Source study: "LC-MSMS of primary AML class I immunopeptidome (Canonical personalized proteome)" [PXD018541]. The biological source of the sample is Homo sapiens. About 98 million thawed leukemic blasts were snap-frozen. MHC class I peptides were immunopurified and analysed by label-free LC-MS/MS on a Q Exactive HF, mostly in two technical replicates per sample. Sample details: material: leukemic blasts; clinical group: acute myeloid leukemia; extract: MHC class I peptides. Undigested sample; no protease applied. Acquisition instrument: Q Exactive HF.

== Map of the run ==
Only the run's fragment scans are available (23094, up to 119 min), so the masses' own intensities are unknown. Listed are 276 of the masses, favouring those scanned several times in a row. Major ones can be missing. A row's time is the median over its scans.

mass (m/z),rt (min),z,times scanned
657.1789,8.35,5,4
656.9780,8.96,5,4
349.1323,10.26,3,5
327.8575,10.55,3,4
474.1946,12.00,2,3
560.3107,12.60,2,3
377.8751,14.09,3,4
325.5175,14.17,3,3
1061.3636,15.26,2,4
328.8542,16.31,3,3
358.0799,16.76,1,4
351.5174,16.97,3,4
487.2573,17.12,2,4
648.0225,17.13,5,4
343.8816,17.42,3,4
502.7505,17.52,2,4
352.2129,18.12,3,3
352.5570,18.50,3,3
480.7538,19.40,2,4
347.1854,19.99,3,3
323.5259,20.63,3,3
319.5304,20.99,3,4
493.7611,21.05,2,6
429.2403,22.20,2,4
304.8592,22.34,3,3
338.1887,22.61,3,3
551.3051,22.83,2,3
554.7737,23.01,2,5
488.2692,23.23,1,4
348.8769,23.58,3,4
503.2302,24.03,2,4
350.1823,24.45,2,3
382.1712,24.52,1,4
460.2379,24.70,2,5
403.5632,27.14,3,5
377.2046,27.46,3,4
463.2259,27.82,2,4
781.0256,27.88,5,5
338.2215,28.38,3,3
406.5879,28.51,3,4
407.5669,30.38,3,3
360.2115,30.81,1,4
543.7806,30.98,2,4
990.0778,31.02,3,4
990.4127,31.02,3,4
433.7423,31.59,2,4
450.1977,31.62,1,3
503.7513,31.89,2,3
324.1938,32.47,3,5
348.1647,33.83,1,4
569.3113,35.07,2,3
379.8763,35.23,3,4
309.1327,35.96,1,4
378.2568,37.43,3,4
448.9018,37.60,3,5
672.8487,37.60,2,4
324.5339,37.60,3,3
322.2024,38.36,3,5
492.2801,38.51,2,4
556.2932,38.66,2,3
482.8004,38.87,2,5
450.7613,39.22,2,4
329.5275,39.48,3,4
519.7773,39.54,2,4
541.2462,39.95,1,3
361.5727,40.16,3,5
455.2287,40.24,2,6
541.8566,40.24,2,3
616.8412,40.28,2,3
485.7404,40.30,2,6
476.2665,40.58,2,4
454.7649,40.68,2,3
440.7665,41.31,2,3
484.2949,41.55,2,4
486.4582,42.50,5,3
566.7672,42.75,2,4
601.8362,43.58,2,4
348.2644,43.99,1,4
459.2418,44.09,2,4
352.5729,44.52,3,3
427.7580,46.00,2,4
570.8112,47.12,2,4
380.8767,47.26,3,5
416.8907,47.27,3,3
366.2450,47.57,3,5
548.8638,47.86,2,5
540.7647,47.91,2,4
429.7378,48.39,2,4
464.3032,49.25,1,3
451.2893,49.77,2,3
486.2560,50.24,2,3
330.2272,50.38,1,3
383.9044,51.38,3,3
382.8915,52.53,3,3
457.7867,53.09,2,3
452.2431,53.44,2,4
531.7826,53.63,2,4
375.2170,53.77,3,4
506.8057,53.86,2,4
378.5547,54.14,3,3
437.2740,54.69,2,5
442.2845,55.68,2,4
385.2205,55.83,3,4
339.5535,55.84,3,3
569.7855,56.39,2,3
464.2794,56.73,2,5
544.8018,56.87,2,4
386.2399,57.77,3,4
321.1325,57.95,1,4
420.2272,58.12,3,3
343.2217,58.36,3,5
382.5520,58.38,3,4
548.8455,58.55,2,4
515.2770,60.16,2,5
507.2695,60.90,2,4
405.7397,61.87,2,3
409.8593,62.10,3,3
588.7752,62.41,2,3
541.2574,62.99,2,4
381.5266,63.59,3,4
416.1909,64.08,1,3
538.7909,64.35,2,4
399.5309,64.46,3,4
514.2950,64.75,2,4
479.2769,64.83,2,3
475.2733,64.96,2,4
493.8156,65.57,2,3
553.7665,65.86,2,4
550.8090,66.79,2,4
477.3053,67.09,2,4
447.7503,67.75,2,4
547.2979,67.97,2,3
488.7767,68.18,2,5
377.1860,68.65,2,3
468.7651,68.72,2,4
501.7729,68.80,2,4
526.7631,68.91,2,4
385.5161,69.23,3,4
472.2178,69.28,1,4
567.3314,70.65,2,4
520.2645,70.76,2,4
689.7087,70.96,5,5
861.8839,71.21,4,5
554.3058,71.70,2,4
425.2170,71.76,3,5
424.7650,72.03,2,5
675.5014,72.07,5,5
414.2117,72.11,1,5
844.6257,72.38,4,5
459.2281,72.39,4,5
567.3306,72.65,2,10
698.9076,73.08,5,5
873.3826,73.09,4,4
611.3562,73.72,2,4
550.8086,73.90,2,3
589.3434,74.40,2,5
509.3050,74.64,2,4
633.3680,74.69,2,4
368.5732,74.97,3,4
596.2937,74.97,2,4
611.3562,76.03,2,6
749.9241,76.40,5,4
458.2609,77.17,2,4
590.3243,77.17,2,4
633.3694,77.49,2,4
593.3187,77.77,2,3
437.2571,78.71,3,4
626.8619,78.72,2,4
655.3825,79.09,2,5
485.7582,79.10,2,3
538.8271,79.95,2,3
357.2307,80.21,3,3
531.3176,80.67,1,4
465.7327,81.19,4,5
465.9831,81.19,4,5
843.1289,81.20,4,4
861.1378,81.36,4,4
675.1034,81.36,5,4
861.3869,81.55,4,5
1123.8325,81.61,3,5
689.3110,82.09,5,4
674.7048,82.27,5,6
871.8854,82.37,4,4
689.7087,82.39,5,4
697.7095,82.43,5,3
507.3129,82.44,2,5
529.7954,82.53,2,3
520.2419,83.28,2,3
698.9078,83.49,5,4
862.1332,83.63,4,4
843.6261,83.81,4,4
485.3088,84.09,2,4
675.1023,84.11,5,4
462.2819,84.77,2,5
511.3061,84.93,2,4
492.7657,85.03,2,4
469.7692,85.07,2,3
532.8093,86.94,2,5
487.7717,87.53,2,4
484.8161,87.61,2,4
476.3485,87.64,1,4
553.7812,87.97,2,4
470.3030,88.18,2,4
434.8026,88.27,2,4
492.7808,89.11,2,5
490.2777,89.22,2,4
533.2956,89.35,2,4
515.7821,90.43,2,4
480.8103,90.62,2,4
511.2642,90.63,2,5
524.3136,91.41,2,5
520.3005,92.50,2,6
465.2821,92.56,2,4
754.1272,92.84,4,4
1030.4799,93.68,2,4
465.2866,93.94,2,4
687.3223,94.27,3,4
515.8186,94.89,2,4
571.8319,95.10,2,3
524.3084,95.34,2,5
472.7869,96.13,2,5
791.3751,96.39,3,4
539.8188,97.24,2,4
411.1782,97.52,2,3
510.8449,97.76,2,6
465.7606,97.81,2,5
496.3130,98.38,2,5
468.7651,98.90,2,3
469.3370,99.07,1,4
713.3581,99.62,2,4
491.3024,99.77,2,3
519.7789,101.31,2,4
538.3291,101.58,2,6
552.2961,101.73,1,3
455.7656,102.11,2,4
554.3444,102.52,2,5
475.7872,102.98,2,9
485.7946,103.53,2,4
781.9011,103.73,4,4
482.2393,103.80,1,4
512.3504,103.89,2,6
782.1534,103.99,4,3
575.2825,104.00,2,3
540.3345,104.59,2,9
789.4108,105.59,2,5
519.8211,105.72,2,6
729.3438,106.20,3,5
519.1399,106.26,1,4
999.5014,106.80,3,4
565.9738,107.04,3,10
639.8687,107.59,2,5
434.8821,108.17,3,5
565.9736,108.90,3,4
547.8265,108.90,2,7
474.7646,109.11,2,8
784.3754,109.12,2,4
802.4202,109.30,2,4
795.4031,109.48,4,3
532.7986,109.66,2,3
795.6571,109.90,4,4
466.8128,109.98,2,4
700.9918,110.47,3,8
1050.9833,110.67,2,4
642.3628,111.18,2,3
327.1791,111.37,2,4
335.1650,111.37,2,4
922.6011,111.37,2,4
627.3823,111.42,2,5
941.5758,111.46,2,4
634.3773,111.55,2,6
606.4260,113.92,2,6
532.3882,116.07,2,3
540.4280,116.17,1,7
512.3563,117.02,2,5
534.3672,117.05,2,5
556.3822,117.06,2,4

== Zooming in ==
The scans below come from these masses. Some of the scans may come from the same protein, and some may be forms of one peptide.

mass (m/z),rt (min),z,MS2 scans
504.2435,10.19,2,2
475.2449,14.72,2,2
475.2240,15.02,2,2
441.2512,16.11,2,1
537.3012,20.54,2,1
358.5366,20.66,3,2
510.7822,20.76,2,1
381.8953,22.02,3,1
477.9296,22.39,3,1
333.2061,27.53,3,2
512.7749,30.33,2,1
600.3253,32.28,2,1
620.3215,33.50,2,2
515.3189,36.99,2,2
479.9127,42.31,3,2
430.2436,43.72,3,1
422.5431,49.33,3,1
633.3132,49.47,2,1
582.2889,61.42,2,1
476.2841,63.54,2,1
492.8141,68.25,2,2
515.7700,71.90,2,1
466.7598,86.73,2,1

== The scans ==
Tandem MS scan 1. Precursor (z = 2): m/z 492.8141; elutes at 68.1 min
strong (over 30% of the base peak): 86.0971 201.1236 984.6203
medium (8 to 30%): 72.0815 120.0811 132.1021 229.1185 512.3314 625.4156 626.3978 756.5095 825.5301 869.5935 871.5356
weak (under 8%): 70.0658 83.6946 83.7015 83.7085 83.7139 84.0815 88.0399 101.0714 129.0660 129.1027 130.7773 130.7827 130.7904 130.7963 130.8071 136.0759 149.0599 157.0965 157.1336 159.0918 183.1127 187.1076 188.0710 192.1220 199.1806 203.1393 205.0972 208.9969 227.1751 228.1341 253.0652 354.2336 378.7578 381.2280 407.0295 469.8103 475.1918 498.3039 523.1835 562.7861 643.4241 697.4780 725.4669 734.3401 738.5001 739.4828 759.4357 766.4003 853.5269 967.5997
Ranked matches:
* DLLRKVGAL	98%
Source protein: Nuclear distribution protein nudE homolog 1 (NDE1, Q9NXR1) (or a close relative)
Peak identities: 72.0815 = imm. V | 84.0815 = imm. K-NH3 | 86.0971 = imm. L/I | 88.0399 = a1 | 101.0714 = internal GA-CO | 129.0660 = internal GA | 129.1027 = internal VG-CO | 132.1021 = y1 | 157.0965 = internal VG | 199.1806 = internal LL-CO | 201.1236 = a2 | 203.1393 = y2 | 227.1751 = internal LL | 228.1341 = internal VGA | 229.1185 = b2 | 354.2336 = b6-H2O(2+) | 378.7578 = y7(2+) | 498.3039 = b4 | 626.3978 = b5 | 643.4241 = y6 | 725.4669 = b6 | 739.4828 = y7-NH3 | 756.5095 = y7 | 825.5301 = a8 | 853.5269 = b8 | 869.5935 = y8 | 984.6203 = precursor

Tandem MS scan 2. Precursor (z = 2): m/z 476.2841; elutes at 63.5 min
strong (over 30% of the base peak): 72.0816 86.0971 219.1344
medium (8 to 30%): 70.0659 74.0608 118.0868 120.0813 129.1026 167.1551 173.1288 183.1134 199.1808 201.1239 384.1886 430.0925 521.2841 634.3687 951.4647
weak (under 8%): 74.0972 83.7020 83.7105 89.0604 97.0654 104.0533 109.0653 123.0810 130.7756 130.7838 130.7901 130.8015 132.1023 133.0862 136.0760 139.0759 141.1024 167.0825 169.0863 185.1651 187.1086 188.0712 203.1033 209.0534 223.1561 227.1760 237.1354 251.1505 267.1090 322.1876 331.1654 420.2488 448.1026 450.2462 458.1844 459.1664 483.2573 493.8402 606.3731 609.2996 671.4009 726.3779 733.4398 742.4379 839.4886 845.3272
Ranked matches:
* HLAQALVTV	99%
Source protein: Zinc finger protein 638 (ZNF638, Q14966)
Peak identities: 72.0816 = imm. V | 74.0608 = imm. T | 86.0971 = imm. L/I | 118.0868 = y1 | 201.1239 = y2-H2O | 219.1344 = y2 | 223.1561 = a2 | 251.1505 = b2 | 322.1876 = b3 | 450.2462 = b4 | 521.2841 = b5 | 606.3731 = a6 | 634.3687 = b6 | 733.4398 = b7

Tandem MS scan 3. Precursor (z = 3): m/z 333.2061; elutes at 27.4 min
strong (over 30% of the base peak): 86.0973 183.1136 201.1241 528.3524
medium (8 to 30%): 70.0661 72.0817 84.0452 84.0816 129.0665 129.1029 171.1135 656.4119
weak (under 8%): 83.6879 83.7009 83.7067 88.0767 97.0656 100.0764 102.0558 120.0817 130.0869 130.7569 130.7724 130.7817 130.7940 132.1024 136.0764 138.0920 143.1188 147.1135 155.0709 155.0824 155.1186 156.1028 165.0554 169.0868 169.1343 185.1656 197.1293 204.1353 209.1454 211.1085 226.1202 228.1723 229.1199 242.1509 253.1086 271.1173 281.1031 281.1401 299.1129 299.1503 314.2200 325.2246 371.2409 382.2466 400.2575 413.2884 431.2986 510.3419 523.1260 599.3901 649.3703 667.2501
Ranked matches:
* EVLGAPVKGK	99%
Source protein: Probable ATP-dependent RNA helicase DDX56 (DDX56, Q9NY93)
Peak identities: 70.0661 = imm. P | 72.0817 = imm. V | 84.0452 = imm. E-H2O | 84.0816 = imm. K-NH3 | 86.0973 = imm. L/I | 102.0558 = a1 | 129.0665 = internal GA | 129.1029 = y1-H2O | 130.0869 = y1-NH3 | 143.1188 = internal LG-CO | 147.1135 = y1 | 169.1343 = internal PV-CO | 171.1135 = internal LG | 197.1293 = internal PV | 201.1241 = a2 | 204.1353 = y2 | 211.1085 = b2-H2O | 226.1202 = internal GAP | 228.1723 = internal VK | 229.1199 = b2 | 242.1509 = internal LGA | 314.2200 = y3-H2O | 325.2246 = internal PVK | 382.2466 = internal PVKG | 413.2884 = y4-H2O | 431.2986 = y4 | 528.3524 = y5 | 599.3901 = y6 | 656.4119 = y7

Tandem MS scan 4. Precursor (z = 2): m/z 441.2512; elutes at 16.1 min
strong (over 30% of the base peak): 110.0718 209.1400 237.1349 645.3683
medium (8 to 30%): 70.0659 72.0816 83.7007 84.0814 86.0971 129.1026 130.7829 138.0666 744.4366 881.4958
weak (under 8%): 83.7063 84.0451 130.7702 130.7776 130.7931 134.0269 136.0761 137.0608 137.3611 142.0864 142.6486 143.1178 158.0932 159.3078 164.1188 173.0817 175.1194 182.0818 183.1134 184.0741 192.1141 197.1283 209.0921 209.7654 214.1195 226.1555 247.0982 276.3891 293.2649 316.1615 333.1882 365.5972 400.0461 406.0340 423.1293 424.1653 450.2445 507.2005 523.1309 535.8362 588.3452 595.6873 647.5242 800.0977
Ranked matches:
* HVGGVVSAR	99%
Source protein: C2 domain-containing protein 5 (C2CD5, Q86YS7)
Peak identities: 72.0816 = imm. V | 110.0718 = imm. H | 158.0932 = y1-NH3 | 175.1194 = y1 | 209.1400 = a2 | 214.1195 = internal VGG | 237.1349 = b2 | 316.1615 = y3-NH3 | 333.1882 = y3 | 450.2445 = b5 | 588.3452 = y6 | 645.3683 = y7 | 744.4366 = y8 | 881.4958 = precursor

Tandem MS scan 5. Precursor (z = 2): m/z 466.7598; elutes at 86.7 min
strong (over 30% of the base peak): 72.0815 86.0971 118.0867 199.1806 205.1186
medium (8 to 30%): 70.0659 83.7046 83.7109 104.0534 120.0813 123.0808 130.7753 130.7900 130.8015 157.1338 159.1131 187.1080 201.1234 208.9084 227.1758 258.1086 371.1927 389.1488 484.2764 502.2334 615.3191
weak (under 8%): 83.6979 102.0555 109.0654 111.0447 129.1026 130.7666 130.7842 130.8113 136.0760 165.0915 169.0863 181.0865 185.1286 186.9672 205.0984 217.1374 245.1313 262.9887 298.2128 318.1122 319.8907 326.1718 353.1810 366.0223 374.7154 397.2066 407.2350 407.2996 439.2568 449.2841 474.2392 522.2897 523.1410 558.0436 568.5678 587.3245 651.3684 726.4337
Ranked matches:
* ILAGEMLSV	99%
Source protein: T-complex protein 1 subunit gamma (CCT3, P49368)
Peak identities: 72.0815 = imm. V | 86.0971 = imm. L/I | 102.0555 = imm. E | 104.0534 = imm. M | 118.0867 = y1 | 157.1338 = internal LA-CO | 185.1286 = internal LA | 187.1080 = y2-H2O | 199.1806 = a2 | 201.1234 = internal LS | 205.1186 = y2 | 217.1374 = internal ML-CO | 227.1758 = b2 | 245.1313 = internal ML | 258.1086 = internal AGE | 298.2128 = b3 | 318.1122 = internal GEM | 371.1927 = internal LAGE | 389.1488 = internal AGEM | 484.2764 = b5 | 587.3245 = a6 | 615.3191 = b6

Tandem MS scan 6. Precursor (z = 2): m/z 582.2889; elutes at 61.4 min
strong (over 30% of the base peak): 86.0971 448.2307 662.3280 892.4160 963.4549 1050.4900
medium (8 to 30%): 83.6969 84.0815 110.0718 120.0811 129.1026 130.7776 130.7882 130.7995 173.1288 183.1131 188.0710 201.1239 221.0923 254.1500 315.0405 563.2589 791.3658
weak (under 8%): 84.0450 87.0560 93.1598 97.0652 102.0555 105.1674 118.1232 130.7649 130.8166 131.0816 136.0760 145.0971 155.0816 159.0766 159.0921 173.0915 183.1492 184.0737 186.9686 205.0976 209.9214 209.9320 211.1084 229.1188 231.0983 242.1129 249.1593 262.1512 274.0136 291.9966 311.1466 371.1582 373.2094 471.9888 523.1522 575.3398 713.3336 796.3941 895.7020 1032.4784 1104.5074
Ranked matches:
* ISATEVDSRW	99%
Source protein: Microtubule-actin cross-linking factor 1, isoforms 1/2/3/4/5 (MACF1, Q9UPN3)
Peak identities: 84.0450 = imm. E-H2O | 86.0971 = imm. L/I | 102.0555 = imm. E | 131.0816 = internal SA-CO | 145.0971 = internal AT-CO | 155.0816 = internal AT-H2O | 159.0766 = internal SA | 159.0921 = imm. W | 173.0915 = internal AT | 173.1288 = a2 | 183.1131 = b2-H2O | 201.1239 = b2 | 205.0976 = y1 | 211.1084 = internal EV-H2O | 229.1188 = internal EV | 231.0983 = internal TE | 254.1500 = b3-H2O | 373.2094 = b4 | 448.2307 = y3 | 563.2589 = y4 | 662.3280 = y5 | 791.3658 = y6 | 892.4160 = y7 | 963.4549 = y8 | 1032.4784 = y9-H2O | 1050.4900 = y9

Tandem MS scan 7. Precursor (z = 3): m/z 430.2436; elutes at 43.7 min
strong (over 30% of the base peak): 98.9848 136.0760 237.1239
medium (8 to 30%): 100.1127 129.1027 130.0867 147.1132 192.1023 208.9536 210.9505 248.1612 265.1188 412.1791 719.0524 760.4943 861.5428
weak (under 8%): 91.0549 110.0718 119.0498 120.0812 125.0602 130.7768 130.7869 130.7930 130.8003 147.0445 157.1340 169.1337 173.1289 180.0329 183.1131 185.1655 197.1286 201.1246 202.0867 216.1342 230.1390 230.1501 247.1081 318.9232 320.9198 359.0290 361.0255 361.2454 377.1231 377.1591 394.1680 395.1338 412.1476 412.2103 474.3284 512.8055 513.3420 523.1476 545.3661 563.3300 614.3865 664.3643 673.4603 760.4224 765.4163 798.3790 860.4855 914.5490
Ranked matches:
* YTYTSKALITK	99%
Source protein: Kelch-like protein 6 (KLHL6, Q8WZ60)
Peak identities: 129.1027 = y1-H2O | 130.0867 = y1-NH3 | 136.0760 = imm. Y | 147.1132 = y1 | 216.1342 = internal SK | 230.1501 = y2-H2O | 237.1239 = a2 | 247.1081 = b2-H2O | 248.1612 = y2 | 265.1188 = b2 | 361.2454 = y3 | 474.3284 = y4 | 512.8055 = y9(2+) | 545.3661 = y5 | 563.3300 = y10(2+) | 673.4603 = y6 | 760.4943 = y7 | 861.5428 = y8

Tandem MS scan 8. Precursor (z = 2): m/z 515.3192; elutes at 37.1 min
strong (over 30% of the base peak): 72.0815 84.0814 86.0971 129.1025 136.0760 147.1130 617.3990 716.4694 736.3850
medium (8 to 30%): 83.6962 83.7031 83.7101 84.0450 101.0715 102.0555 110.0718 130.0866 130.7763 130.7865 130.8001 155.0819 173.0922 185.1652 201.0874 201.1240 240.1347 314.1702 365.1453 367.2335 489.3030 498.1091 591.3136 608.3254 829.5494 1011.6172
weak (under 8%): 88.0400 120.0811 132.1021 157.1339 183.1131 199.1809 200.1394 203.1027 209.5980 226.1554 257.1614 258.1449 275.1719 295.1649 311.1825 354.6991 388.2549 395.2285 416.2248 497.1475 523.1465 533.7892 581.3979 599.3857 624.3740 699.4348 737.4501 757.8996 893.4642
Ranked matches:
* EALVKTLQK	99%
Source protein: Microtubule-actin cross-linking factor 1, isoforms 1/2/3/4/5 (MACF1, Q9UPN3)
Peak identities: 72.0815 = imm. V | 84.0450 = imm. E-H2O | 84.0814 = imm. K-NH3 | 86.0971 = imm. L/I | 101.0715 = imm. Q | 102.0555 = a1 | 129.1025 = y1-H2O | 130.0866 = y1-NH3 | 147.1130 = y1 | 173.0922 = a2 | 201.0874 = b2 | 257.1614 = y2-H2O | 258.1449 = y2-NH3 | 275.1719 = y2 | 314.1702 = b3 | 388.2549 = y3 | 395.2285 = b4-H2O | 489.3030 = y4 | 599.3857 = y5-H2O | 617.3990 = y5 | 624.3740 = b6-H2O | 699.4348 = y6-NH3 | 716.4694 = y6 | 737.4501 = b7-H2O | 829.5494 = y7

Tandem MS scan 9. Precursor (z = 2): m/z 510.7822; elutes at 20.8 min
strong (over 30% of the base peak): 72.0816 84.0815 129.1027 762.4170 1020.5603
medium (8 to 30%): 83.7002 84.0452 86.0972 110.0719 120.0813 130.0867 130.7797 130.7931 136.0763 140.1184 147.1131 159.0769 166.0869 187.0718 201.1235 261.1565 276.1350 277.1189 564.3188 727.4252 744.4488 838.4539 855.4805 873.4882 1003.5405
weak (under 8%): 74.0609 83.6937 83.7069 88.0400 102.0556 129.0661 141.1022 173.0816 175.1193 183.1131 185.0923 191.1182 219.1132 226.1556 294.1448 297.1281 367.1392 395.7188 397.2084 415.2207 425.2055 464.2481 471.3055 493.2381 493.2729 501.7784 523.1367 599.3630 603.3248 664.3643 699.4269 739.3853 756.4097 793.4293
Ranked matches:
* VSRKQGAQF	99%
Source protein: Nuclear pore complex protein Nup98-Nup96 (NUP98, P52948)
Peak identities: 72.0816 = imm. V | 84.0452 = imm. Q-NH3 | 84.0815 = imm. K-NH3 | 120.0813 = imm. F | 166.0869 = y1 | 276.1350 = y2-H2O | 277.1189 = y2-NH3 | 294.1448 = y2 | 471.3055 = b4 | 501.7784 = precursor-H2O(2+) | 599.3630 = b5 | 699.4269 = a7 | 727.4252 = b7 | 838.4539 = b8-NH3 | 855.4805 = b8 | 1020.5603 = precursor

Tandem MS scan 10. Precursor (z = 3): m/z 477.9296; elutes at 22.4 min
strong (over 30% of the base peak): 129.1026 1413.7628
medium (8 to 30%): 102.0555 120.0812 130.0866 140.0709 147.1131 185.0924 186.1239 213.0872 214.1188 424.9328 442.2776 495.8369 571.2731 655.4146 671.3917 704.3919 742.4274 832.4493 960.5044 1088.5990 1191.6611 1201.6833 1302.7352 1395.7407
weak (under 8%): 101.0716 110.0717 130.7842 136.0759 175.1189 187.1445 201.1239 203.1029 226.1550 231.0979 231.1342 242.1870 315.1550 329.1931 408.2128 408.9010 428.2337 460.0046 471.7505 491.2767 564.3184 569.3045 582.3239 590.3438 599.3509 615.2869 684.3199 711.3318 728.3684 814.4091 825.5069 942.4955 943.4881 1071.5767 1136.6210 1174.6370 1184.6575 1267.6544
Ranked matches:
* ETLKQQNVRGMK	99%
Source protein: Chromodomain-helicase-DNA-binding protein 1 (CHD1, O14646)
Peak identities: 101.0716 = imm. Q | 102.0555 = a1 | 129.1026 = y1-H2O | 130.0866 = y1-NH3 | 147.1131 = y1 | 203.1029 = a2 | 213.0872 = b2-H2O | 231.0979 = b2 | 408.2128 = y7-NH3(2+) | 491.2767 = y4 | 569.3045 = b10-NH3(2+) | 582.3239 = b5-H2O | 590.3438 = y5 | 704.3919 = y6 | 832.4493 = y7 | 943.4881 = y8-NH3 | 960.5044 = y8 | 1071.5767 = y9-NH3 | 1088.5990 = y9 | 1136.6210 = b10-H2O | 1184.6575 = y10-NH3 | 1201.6833 = y10 | 1267.6544 = b11-H2O | 1302.7352 = y11

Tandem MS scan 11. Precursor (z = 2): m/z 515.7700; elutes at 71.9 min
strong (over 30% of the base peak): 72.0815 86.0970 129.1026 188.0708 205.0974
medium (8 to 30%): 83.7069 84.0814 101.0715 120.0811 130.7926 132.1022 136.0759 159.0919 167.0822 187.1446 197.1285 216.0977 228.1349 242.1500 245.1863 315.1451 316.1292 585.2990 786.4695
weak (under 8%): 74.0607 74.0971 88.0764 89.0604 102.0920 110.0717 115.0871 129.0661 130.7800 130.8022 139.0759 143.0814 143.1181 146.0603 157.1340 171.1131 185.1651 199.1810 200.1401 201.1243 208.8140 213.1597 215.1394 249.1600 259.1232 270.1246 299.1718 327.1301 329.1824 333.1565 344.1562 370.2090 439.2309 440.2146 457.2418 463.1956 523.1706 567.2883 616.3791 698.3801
Ranked matches:
* AAVQSQLQW	99%
Source protein: Microtubule-actin cross-linking factor 1, isoforms 1/2/3/4/5 (MACF1, Q9UPN3)
Peak identities: 72.0815 = imm. V | 86.0970 = imm. L/I | 101.0715 = imm. Q | 115.0871 = a2 | 143.0814 = b2 | 159.0919 = imm. W | 205.0974 = y1 | 242.1500 = b3 | 299.1718 = internal AVQ | 315.1451 = y2-H2O | 316.1292 = y2-NH3 | 329.1824 = internal SQL | 333.1565 = y2 | 344.1562 = internal QSQ | 370.2090 = b4 | 439.2309 = b5-H2O | 440.2146 = b5-NH3 | 457.2418 = b5 | 567.2883 = b6-H2O | 585.2990 = b6 | 698.3801 = b7

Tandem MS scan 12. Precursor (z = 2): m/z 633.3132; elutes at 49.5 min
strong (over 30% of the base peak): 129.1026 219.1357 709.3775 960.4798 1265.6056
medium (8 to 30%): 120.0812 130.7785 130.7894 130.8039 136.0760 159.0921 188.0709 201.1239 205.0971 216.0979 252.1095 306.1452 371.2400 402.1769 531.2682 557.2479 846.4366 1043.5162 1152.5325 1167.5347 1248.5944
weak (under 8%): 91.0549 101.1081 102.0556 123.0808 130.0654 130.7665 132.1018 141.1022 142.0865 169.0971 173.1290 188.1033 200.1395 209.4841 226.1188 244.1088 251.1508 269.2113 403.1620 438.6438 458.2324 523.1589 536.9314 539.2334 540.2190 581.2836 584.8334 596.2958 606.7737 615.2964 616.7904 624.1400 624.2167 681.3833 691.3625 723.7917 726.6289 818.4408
Ranked matches:
* KGWSHIHNTW	99%
Source protein: Chromodomain-helicase-DNA-binding protein 1 (CHD1, O14646)
Peak identities: 101.1081 = a1 | 159.0921 = imm. W | 169.0971 = b2-NH3 | 205.0971 = y1 | 306.1452 = y2 | 402.1769 = y3-H2O | 403.1620 = y3-NH3 | 531.2682 = b9(2+) | 539.2334 = y4-H2O | 540.2190 = y4-NH3 | 557.2479 = y4 | 596.2958 = b5 | 681.3833 = a6 | 691.3625 = b6-H2O | 709.3775 = b6 | 818.4408 = a7 | 846.4366 = b7 | 960.4798 = b8 | 1043.5162 = b9-H2O

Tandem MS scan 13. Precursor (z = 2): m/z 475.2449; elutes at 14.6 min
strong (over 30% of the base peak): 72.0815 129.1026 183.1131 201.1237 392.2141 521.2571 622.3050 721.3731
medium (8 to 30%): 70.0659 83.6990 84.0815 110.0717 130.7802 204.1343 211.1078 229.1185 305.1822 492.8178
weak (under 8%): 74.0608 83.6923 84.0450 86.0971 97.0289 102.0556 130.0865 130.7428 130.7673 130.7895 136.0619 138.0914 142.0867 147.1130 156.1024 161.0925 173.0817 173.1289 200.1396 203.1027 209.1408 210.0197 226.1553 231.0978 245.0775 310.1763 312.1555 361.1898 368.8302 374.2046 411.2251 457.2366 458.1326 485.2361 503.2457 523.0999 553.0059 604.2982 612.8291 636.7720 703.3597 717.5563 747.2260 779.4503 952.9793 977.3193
Ranked matches:
* EVVTESTGK	99%
Source protein: Transcription elongation factor SPT5 (SUPT5H, O00267)
Peak identities: 72.0815 = imm. V | 74.0608 = imm. T | 84.0450 = imm. E-H2O | 84.0815 = imm. K-NH3 | 102.0556 = a1 | 129.1026 = y1-H2O | 130.0865 = y1-NH3 | 147.1130 = y1 | 201.1237 = a2 | 203.1027 = internal TE-CO | 204.1343 = y2 | 211.1078 = b2-H2O | 229.1185 = b2 | 231.0978 = internal TE | 305.1822 = y3 | 310.1763 = b3-H2O | 361.1898 = y7(2+) | 374.2046 = y4-H2O | 392.2141 = y4 | 411.2251 = b4-H2O | 503.2457 = y5-H2O | 521.2571 = y5 | 604.2982 = y6-H2O | 622.3050 = y6 | 703.3597 = y7-H2O | 721.3731 = y7

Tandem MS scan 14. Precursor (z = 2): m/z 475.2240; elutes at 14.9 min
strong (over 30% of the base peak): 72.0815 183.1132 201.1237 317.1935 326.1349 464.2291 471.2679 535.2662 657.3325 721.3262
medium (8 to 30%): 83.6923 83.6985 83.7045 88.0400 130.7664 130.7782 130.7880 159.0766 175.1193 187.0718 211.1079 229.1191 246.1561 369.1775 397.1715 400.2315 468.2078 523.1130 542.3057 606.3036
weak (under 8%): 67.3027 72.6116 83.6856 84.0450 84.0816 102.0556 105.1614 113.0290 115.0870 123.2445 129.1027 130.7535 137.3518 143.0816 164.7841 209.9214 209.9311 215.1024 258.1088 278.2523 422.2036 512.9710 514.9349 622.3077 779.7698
Ranked matches:
* EVDAAM[Oxidation]AAR	99%
Source protein: Heterogeneous nuclear ribonucleoproteins A2/B1 (HNRNPA2B1, P22626)
Peak identities: 72.0815 = imm. V | 84.0450 = imm. E-H2O | 88.0400 = imm. D | 102.0556 = a1 | 115.0870 = internal AA-CO | 143.0816 = internal AA | 159.0766 = internal DA-CO | 175.1193 = y1 | 187.0718 = internal DA | 201.1237 = a2 | 211.1079 = b2-H2O | 215.1024 = internal VD | 229.1191 = b2 | 246.1561 = y2 | 258.1088 = internal DAA | 317.1935 = y3 | 326.1349 = b3-H2O | 397.1715 = b4-H2O | 400.2315 = y4-CH4SO | 464.2291 = y4 | 468.2078 = b5-H2O | 471.2679 = y5-CH4SO | 535.2662 = y5 | 542.3057 = y6-CH4SO | 606.3036 = y6 | 657.3325 = y7-CH4SO | 721.3262 = y7

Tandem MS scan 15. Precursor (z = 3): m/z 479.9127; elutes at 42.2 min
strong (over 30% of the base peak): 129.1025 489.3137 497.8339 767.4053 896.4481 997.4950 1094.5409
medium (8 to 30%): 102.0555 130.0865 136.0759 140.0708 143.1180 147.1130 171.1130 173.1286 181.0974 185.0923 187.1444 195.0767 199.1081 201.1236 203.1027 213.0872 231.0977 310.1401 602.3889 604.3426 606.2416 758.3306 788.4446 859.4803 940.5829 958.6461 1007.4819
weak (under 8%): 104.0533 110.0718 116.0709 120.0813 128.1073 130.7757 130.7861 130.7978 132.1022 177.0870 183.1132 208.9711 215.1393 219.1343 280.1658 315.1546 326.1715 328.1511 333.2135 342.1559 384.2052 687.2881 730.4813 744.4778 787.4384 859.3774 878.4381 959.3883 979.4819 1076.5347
Ranked matches:
* ETLPTEYDSRVK	99%
Source protein: 26S proteasome regulatory subunit 6A (PSMC3, P17980)
Peak identities: 102.0555 = a1 | 129.1025 = y1-H2O | 130.0865 = y1-NH3 | 136.0759 = imm. Y | 147.1130 = y1 | 171.1130 = internal PT-CO | 181.0974 = internal PT-H2O | 187.1444 = internal TL-CO | 199.1081 = internal PT | 203.1027 = a2 | 213.0872 = b2-H2O | 215.1393 = internal TL | 231.0977 = b2 | 310.1401 = internal PTE-H2O | 326.1715 = b3-H2O | 328.1511 = internal PTE | 384.2052 = y6(2+) | 489.3137 = y4 | 604.3426 = y5 | 606.2416 = internal PTEYD | 767.4053 = y6 | 878.4381 = y7-H2O | 896.4481 = y7 | 979.4819 = y8-H2O | 997.4950 = y8 | 1076.5347 = y9-H2O | 1094.5409 = y9

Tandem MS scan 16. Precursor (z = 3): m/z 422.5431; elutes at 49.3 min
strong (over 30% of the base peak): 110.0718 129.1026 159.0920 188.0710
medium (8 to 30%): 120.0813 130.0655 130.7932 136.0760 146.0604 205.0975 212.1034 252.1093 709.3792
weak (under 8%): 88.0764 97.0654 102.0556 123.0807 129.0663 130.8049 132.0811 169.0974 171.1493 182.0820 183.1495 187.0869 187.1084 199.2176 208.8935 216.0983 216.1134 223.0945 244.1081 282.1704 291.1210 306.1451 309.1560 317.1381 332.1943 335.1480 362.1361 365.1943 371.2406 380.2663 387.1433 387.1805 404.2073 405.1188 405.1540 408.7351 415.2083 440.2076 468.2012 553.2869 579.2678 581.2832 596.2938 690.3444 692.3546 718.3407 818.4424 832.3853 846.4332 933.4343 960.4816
Same neutral mass as scan 12, at another charge and at about the same time. Recurring here: scan 12's b5, b6, b7, b8, y1 and y2.
Ranked matches:
* KGWSHIHNTW	99%
Source protein: Chromodomain-helicase-DNA-binding protein 1 (CHD1, O14646)
Peak identities: 110.0718 = imm. H | 159.0920 = imm. W | 169.0974 = b2-NH3 | 187.0869 = y1-H2O | 205.0975 = y1 | 306.1451 = y2 | 365.1943 = internal IHN | 415.2083 = b7-NH3(2+) | 468.2012 = internal GWSH | 579.2678 = b5-NH3 | 596.2938 = b5 | 692.3546 = b6-NH3 | 709.3792 = b6 | 818.4424 = a7 | 846.4332 = b7 | 960.4816 = b8

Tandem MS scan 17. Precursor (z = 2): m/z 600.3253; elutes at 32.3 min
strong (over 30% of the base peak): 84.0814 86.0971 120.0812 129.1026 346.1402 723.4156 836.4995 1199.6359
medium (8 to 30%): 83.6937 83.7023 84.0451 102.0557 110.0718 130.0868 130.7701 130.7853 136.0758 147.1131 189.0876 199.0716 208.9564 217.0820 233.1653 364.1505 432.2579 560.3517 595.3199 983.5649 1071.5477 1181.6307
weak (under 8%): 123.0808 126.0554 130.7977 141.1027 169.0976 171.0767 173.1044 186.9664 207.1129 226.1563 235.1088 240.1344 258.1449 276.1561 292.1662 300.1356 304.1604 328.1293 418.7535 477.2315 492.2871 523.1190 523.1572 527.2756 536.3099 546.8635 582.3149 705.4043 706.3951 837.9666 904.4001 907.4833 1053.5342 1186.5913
Ranked matches:
* ESFLYKREK	95%
Source protein: FLYWCH-type zinc finger-containing protein 1 (FLYWCH1, Q4VC44)
Peak identities: 84.0451 = imm. E-H2O | 84.0814 = imm. K-NH3 | 86.0971 = imm. L/I | 102.0557 = a1 | 120.0812 = imm. F | 129.1026 = y1-H2O | 130.0868 = y1-NH3 | 136.0758 = imm. Y | 147.1131 = y1 | 189.0876 = a2 | 199.0716 = b2-H2O | 207.1129 = internal SF-CO | 217.0820 = b2 | 235.1088 = internal SF | 258.1449 = y2-H2O | 276.1561 = y2 | 292.1662 = internal YK | 346.1402 = b3-H2O | 364.1505 = b3 | 418.7535 = y6(2+) | 432.2579 = y3 | 477.2315 = b4 | 492.2871 = y7(2+) | 527.2756 = b8(2+) | 560.3517 = y4 | 705.4043 = y5-H2O | 706.3951 = y5-NH3 | 723.4156 = y5 | 836.4995 = y6 | 983.5649 = y7 | 1053.5342 = b8 | 1199.6359 = precursor

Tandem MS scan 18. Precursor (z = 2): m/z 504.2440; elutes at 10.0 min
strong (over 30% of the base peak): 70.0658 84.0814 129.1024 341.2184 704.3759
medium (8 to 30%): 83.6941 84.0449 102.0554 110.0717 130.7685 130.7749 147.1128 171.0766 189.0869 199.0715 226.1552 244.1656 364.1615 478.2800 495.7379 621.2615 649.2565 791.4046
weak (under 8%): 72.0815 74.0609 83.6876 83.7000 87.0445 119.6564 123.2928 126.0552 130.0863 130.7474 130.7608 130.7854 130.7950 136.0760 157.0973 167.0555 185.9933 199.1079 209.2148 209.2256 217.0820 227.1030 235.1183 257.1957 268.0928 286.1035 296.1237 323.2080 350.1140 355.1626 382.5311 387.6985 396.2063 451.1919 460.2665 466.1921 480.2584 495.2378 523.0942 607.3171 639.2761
Ranked matches:
* ESSPEHPPK	99%
Source protein: Serine/arginine repetitive matrix protein 2 (SRRM2, Q9UQ35)
Peak identities: 70.0658 = imm. P | 84.0449 = imm. E-H2O | 84.0814 = imm. K-NH3 | 102.0554 = a1 | 110.0717 = imm. H | 129.1024 = y1-H2O | 130.0863 = y1-NH3 | 147.1128 = y1 | 189.0869 = a2 | 199.0715 = b2-H2O | 199.1079 = internal PE-CO | 217.0820 = b2 | 226.1552 = y2-H2O | 227.1030 = internal PE | 235.1183 = internal HP | 244.1656 = y2 | 286.1035 = b3-H2O | 323.2080 = y3-H2O | 341.2184 = y3 | 364.1615 = internal PEH | 396.2063 = y7(2+) | 451.1919 = internal SPEH | 460.2665 = y4-H2O | 478.2800 = y4 | 495.2378 = precursor-H2O(2+) | 607.3171 = y5 | 649.2565 = b6-H2O | 704.3759 = y6 | 791.4046 = y7

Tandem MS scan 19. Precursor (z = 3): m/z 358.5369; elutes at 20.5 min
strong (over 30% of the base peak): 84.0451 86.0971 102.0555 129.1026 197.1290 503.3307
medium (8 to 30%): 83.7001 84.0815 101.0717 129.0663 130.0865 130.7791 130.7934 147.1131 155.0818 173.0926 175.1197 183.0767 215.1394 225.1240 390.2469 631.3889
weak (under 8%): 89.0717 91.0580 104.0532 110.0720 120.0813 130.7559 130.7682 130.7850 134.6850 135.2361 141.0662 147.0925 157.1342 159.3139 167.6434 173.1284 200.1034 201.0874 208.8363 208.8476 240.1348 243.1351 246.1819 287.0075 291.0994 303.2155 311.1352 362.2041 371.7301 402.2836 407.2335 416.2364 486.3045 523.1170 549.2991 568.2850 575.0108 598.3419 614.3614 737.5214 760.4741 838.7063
Ranked matches:
* ELEAQTRVK	99%
Source protein: Lysine-specific demethylase 5B (KDM5B, Q9UGL1) (or a close relative)
Peak identities: 84.0451 = imm. E-H2O | 84.0815 = imm. K-NH3 | 86.0971 = imm. L/I | 101.0717 = imm. Q | 102.0555 = a1 | 129.1026 = y1-H2O | 130.0865 = y1-NH3 | 147.1131 = y1 | 215.1394 = a2 | 225.1240 = b2-H2O | 243.1351 = b2 | 246.1819 = y2 | 402.2836 = y3 | 407.2335 = y7-H2O(2+) | 416.2364 = y7(2+) | 486.3045 = y4-NH3 | 503.3307 = y4 | 614.3614 = y5-NH3 | 631.3889 = y5

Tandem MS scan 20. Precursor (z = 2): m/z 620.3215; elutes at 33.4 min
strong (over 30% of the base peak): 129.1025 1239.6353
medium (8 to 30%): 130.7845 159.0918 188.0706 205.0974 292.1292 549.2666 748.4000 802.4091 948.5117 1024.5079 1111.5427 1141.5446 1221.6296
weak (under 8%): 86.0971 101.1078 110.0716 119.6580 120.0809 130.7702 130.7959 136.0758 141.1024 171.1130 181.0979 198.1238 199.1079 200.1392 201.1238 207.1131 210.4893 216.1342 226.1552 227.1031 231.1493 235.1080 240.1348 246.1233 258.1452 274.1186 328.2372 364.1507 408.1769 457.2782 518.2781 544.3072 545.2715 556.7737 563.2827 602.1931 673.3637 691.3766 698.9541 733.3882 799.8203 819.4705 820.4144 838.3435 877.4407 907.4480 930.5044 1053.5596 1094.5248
Ranked matches:
* KSFEKAKESW	98%
Source protein: Peptidyl-prolyl cis-trans isomerase FKBP4 (FKBP4, Q02790) (or a close relative)
Peak identities: 101.1078 = a1 | 120.0809 = imm. F | 159.0918 = imm. W | 198.1238 = b2-H2O | 199.1079 = b2-NH3 | 205.0974 = y1 | 216.1342 = b2 | 274.1186 = y2-H2O | 292.1292 = y2 | 328.2372 = internal KAK | 364.1507 = internal SFE | 457.2782 = internal EKAK | 518.2781 = b9(2+) | 549.2666 = y4 | 673.3637 = b6-H2O | 691.3766 = b6 | 748.4000 = y6 | 819.4705 = b7 | 877.4407 = y7 | 930.5044 = b8-H2O | 948.5117 = b8 | 1024.5079 = y8 | 1094.5248 = y9-NH3 | 1111.5427 = y9 | 1239.6353 = precursor

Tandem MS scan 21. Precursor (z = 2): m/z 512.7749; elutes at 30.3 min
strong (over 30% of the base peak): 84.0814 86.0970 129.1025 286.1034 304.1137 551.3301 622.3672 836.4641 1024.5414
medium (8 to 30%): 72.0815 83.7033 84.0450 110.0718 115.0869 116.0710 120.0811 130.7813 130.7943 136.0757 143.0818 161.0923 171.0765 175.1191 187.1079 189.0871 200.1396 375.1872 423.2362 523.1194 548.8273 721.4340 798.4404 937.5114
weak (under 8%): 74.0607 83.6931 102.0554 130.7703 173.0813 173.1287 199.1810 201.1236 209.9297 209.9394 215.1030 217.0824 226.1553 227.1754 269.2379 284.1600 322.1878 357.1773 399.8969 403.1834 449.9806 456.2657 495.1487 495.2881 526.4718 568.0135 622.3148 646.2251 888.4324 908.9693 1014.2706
Ranked matches:
* STDVAKTFR	99%
Source protein: Plastin-2 (LCP1, P13796)
Peak identities: 72.0815 = imm. V | 74.0607 = imm. T | 84.0814 = imm. K-NH3 | 120.0811 = imm. F | 161.0923 = a2 | 171.0765 = b2-H2O | 175.1191 = y1 | 187.1079 = internal DV-CO | 189.0871 = b2 | 200.1396 = internal AK | 215.1030 = internal DV | 217.0824 = internal TD | 286.1034 = b3-H2O | 304.1137 = b3 | 322.1878 = y2 | 375.1872 = a4 | 403.1834 = b4 | 423.2362 = y3 | 551.3301 = y4 | 622.3672 = y5 | 721.4340 = y6 | 836.4641 = y7 | 937.5114 = y8 | 1024.5414 = precursor

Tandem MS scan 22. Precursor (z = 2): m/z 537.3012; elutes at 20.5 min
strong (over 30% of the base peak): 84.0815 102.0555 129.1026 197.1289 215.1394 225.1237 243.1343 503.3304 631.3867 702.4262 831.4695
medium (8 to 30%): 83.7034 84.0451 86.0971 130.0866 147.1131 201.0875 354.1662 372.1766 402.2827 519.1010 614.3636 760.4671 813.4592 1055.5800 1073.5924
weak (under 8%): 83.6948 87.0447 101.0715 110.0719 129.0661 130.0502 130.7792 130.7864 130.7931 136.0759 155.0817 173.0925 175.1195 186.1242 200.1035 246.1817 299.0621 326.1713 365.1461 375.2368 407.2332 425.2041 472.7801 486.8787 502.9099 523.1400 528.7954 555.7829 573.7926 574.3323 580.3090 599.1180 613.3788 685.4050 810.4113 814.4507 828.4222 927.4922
The same neutral mass as scan 19, at another charge and at about the same time. Recurring here: scan 19's b2, y1, y2, y3, y4 and y5.
Ranked matches:
* ELEAQTRVK	99%
Source protein: Lysine-specific demethylase 5B (KDM5B, Q9UGL1) (or a close relative)
Peak identities: 84.0451 = imm. E-H2O | 84.0815 = imm. K-NH3 | 86.0971 = imm. L/I | 101.0715 = imm. Q | 102.0555 = a1 | 129.1026 = y1-H2O | 130.0866 = y1-NH3 | 147.1131 = y1 | 173.0925 = internal EA-CO | 200.1035 = internal AQ | 201.0875 = internal EA | 215.1394 = a2 | 225.1237 = b2-H2O | 243.1343 = b2 | 246.1817 = y2 | 354.1662 = b3-H2O | 372.1766 = b3 | 402.2827 = y3 | 407.2332 = y7-H2O(2+) | 425.2041 = b4-H2O | 472.7801 = y8(2+) | 503.3304 = y4 | 613.3788 = y5-H2O | 614.3636 = y5-NH3 | 631.3867 = y5 | 685.4050 = y6-NH3 | 702.4262 = y6 | 810.4113 = b7-H2O | 813.4592 = y7-H2O | 828.4222 = b7 | 831.4695 = y7 | 927.4922 = b8 | 1073.5924 = precursor

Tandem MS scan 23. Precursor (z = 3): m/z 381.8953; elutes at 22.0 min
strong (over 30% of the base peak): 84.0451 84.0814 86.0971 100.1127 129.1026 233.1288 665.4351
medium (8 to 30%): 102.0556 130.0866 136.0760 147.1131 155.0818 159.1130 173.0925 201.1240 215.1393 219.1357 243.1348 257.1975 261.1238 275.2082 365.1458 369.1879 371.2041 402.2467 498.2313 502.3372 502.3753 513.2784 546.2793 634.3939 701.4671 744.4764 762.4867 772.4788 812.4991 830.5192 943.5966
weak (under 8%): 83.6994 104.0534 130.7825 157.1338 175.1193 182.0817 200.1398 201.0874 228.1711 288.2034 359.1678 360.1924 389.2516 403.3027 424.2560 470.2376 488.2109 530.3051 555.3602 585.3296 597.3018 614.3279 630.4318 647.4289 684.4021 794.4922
Ranked matches:
* EALEAKINKK	99%
Source protein: Lysine-specific demethylase 5B (KDM5B, Q9UGL1)
Peak identities: 84.0451 = imm. E-H2O | 84.0814 = imm. K-NH3 | 86.0971 = imm. L/I | 102.0556 = a1 | 129.1026 = y1-H2O | 130.0866 = y1-NH3 | 147.1131 = y1 | 173.0925 = a2 | 201.0874 = b2 | 257.1975 = y2-H2O | 275.2082 = y2 | 389.2516 = y3 | 502.3372 = y4 | 630.4318 = y5 | 701.4671 = y6 | 812.4991 = y7-H2O | 830.5192 = y7 | 943.5966 = y8

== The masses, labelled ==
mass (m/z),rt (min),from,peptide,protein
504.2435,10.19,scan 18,ESSPEHPPK,SRRM2
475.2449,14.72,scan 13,EVVTESTGK,SUPT5H
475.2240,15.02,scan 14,EVDAAM[Oxidation]AAR,HNRNPA2B1
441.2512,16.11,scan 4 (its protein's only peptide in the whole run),HVGGVVSAR,C2CD5 (rests on one peptide)
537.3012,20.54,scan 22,ELEAQTRVK,KDM5B (or a close relative)
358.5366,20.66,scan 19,ELEAQTRVK,KDM5B (or a close relative)
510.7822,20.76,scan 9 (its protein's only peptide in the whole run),VSRKQGAQF,NUP98 (rests on one peptide)
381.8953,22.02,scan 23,EALEAKINKK,KDM5B
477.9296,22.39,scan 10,ETLKQQNVRGMK,CHD1
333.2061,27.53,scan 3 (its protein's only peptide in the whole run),EVLGAPVKGK,DDX56 (rests on one peptide)
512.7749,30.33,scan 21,STDVAKTFR,LCP1
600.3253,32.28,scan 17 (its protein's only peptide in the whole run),ESFLYKREK,FLYWCH1 (rests on one peptide)
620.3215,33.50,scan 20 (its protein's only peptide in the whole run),KSFEKAKESW,FKBP4 (or a close relative) (rests on one peptide)
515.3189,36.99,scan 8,EALVKTLQK,MACF1
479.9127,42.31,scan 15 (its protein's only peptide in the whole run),ETLPTEYDSRVK,PSMC3 (rests on one peptide)
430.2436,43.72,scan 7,YTYTSKALITK,KLHL6
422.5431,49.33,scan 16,KGWSHIHNTW,CHD1
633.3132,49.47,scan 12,KGWSHIHNTW,CHD1
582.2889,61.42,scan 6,ISATEVDSRW,MACF1
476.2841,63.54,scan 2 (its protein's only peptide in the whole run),HLAQALVTV,ZNF638 (rests on one peptide)
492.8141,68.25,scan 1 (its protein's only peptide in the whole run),DLLRKVGAL,NDE1 (or a close relative) (rests on one peptide)
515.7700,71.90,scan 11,AAVQSQLQW,MACF1
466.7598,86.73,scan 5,ILAGEMLSV,CCT3

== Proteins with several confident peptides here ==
- Scans 6, 8 and 11: 3 peptides of Microtubule-actin cross-linking factor 1, isoforms 1/2/3/4/5 (MACF1, Q9UPN3). These scans cover residues 307-316, 762-770 and 3606-3614 of its 7388 residues.
- Scans 10, 12 and 16: 2 peptides of Chromodomain-helicase-DNA-binding protein 1 (CHD1, O14646). These scans cover residues 323-332 and 336-347 of its 1710 residues.
- Scans 19, 22 and 23: 2 peptides of Lysine-specific demethylase 5B (KDM5B, Q9UGL1). These scans cover residues 92-100 and 764-773 of its 1544 residues. 1 of the peptides could also come from a close relative.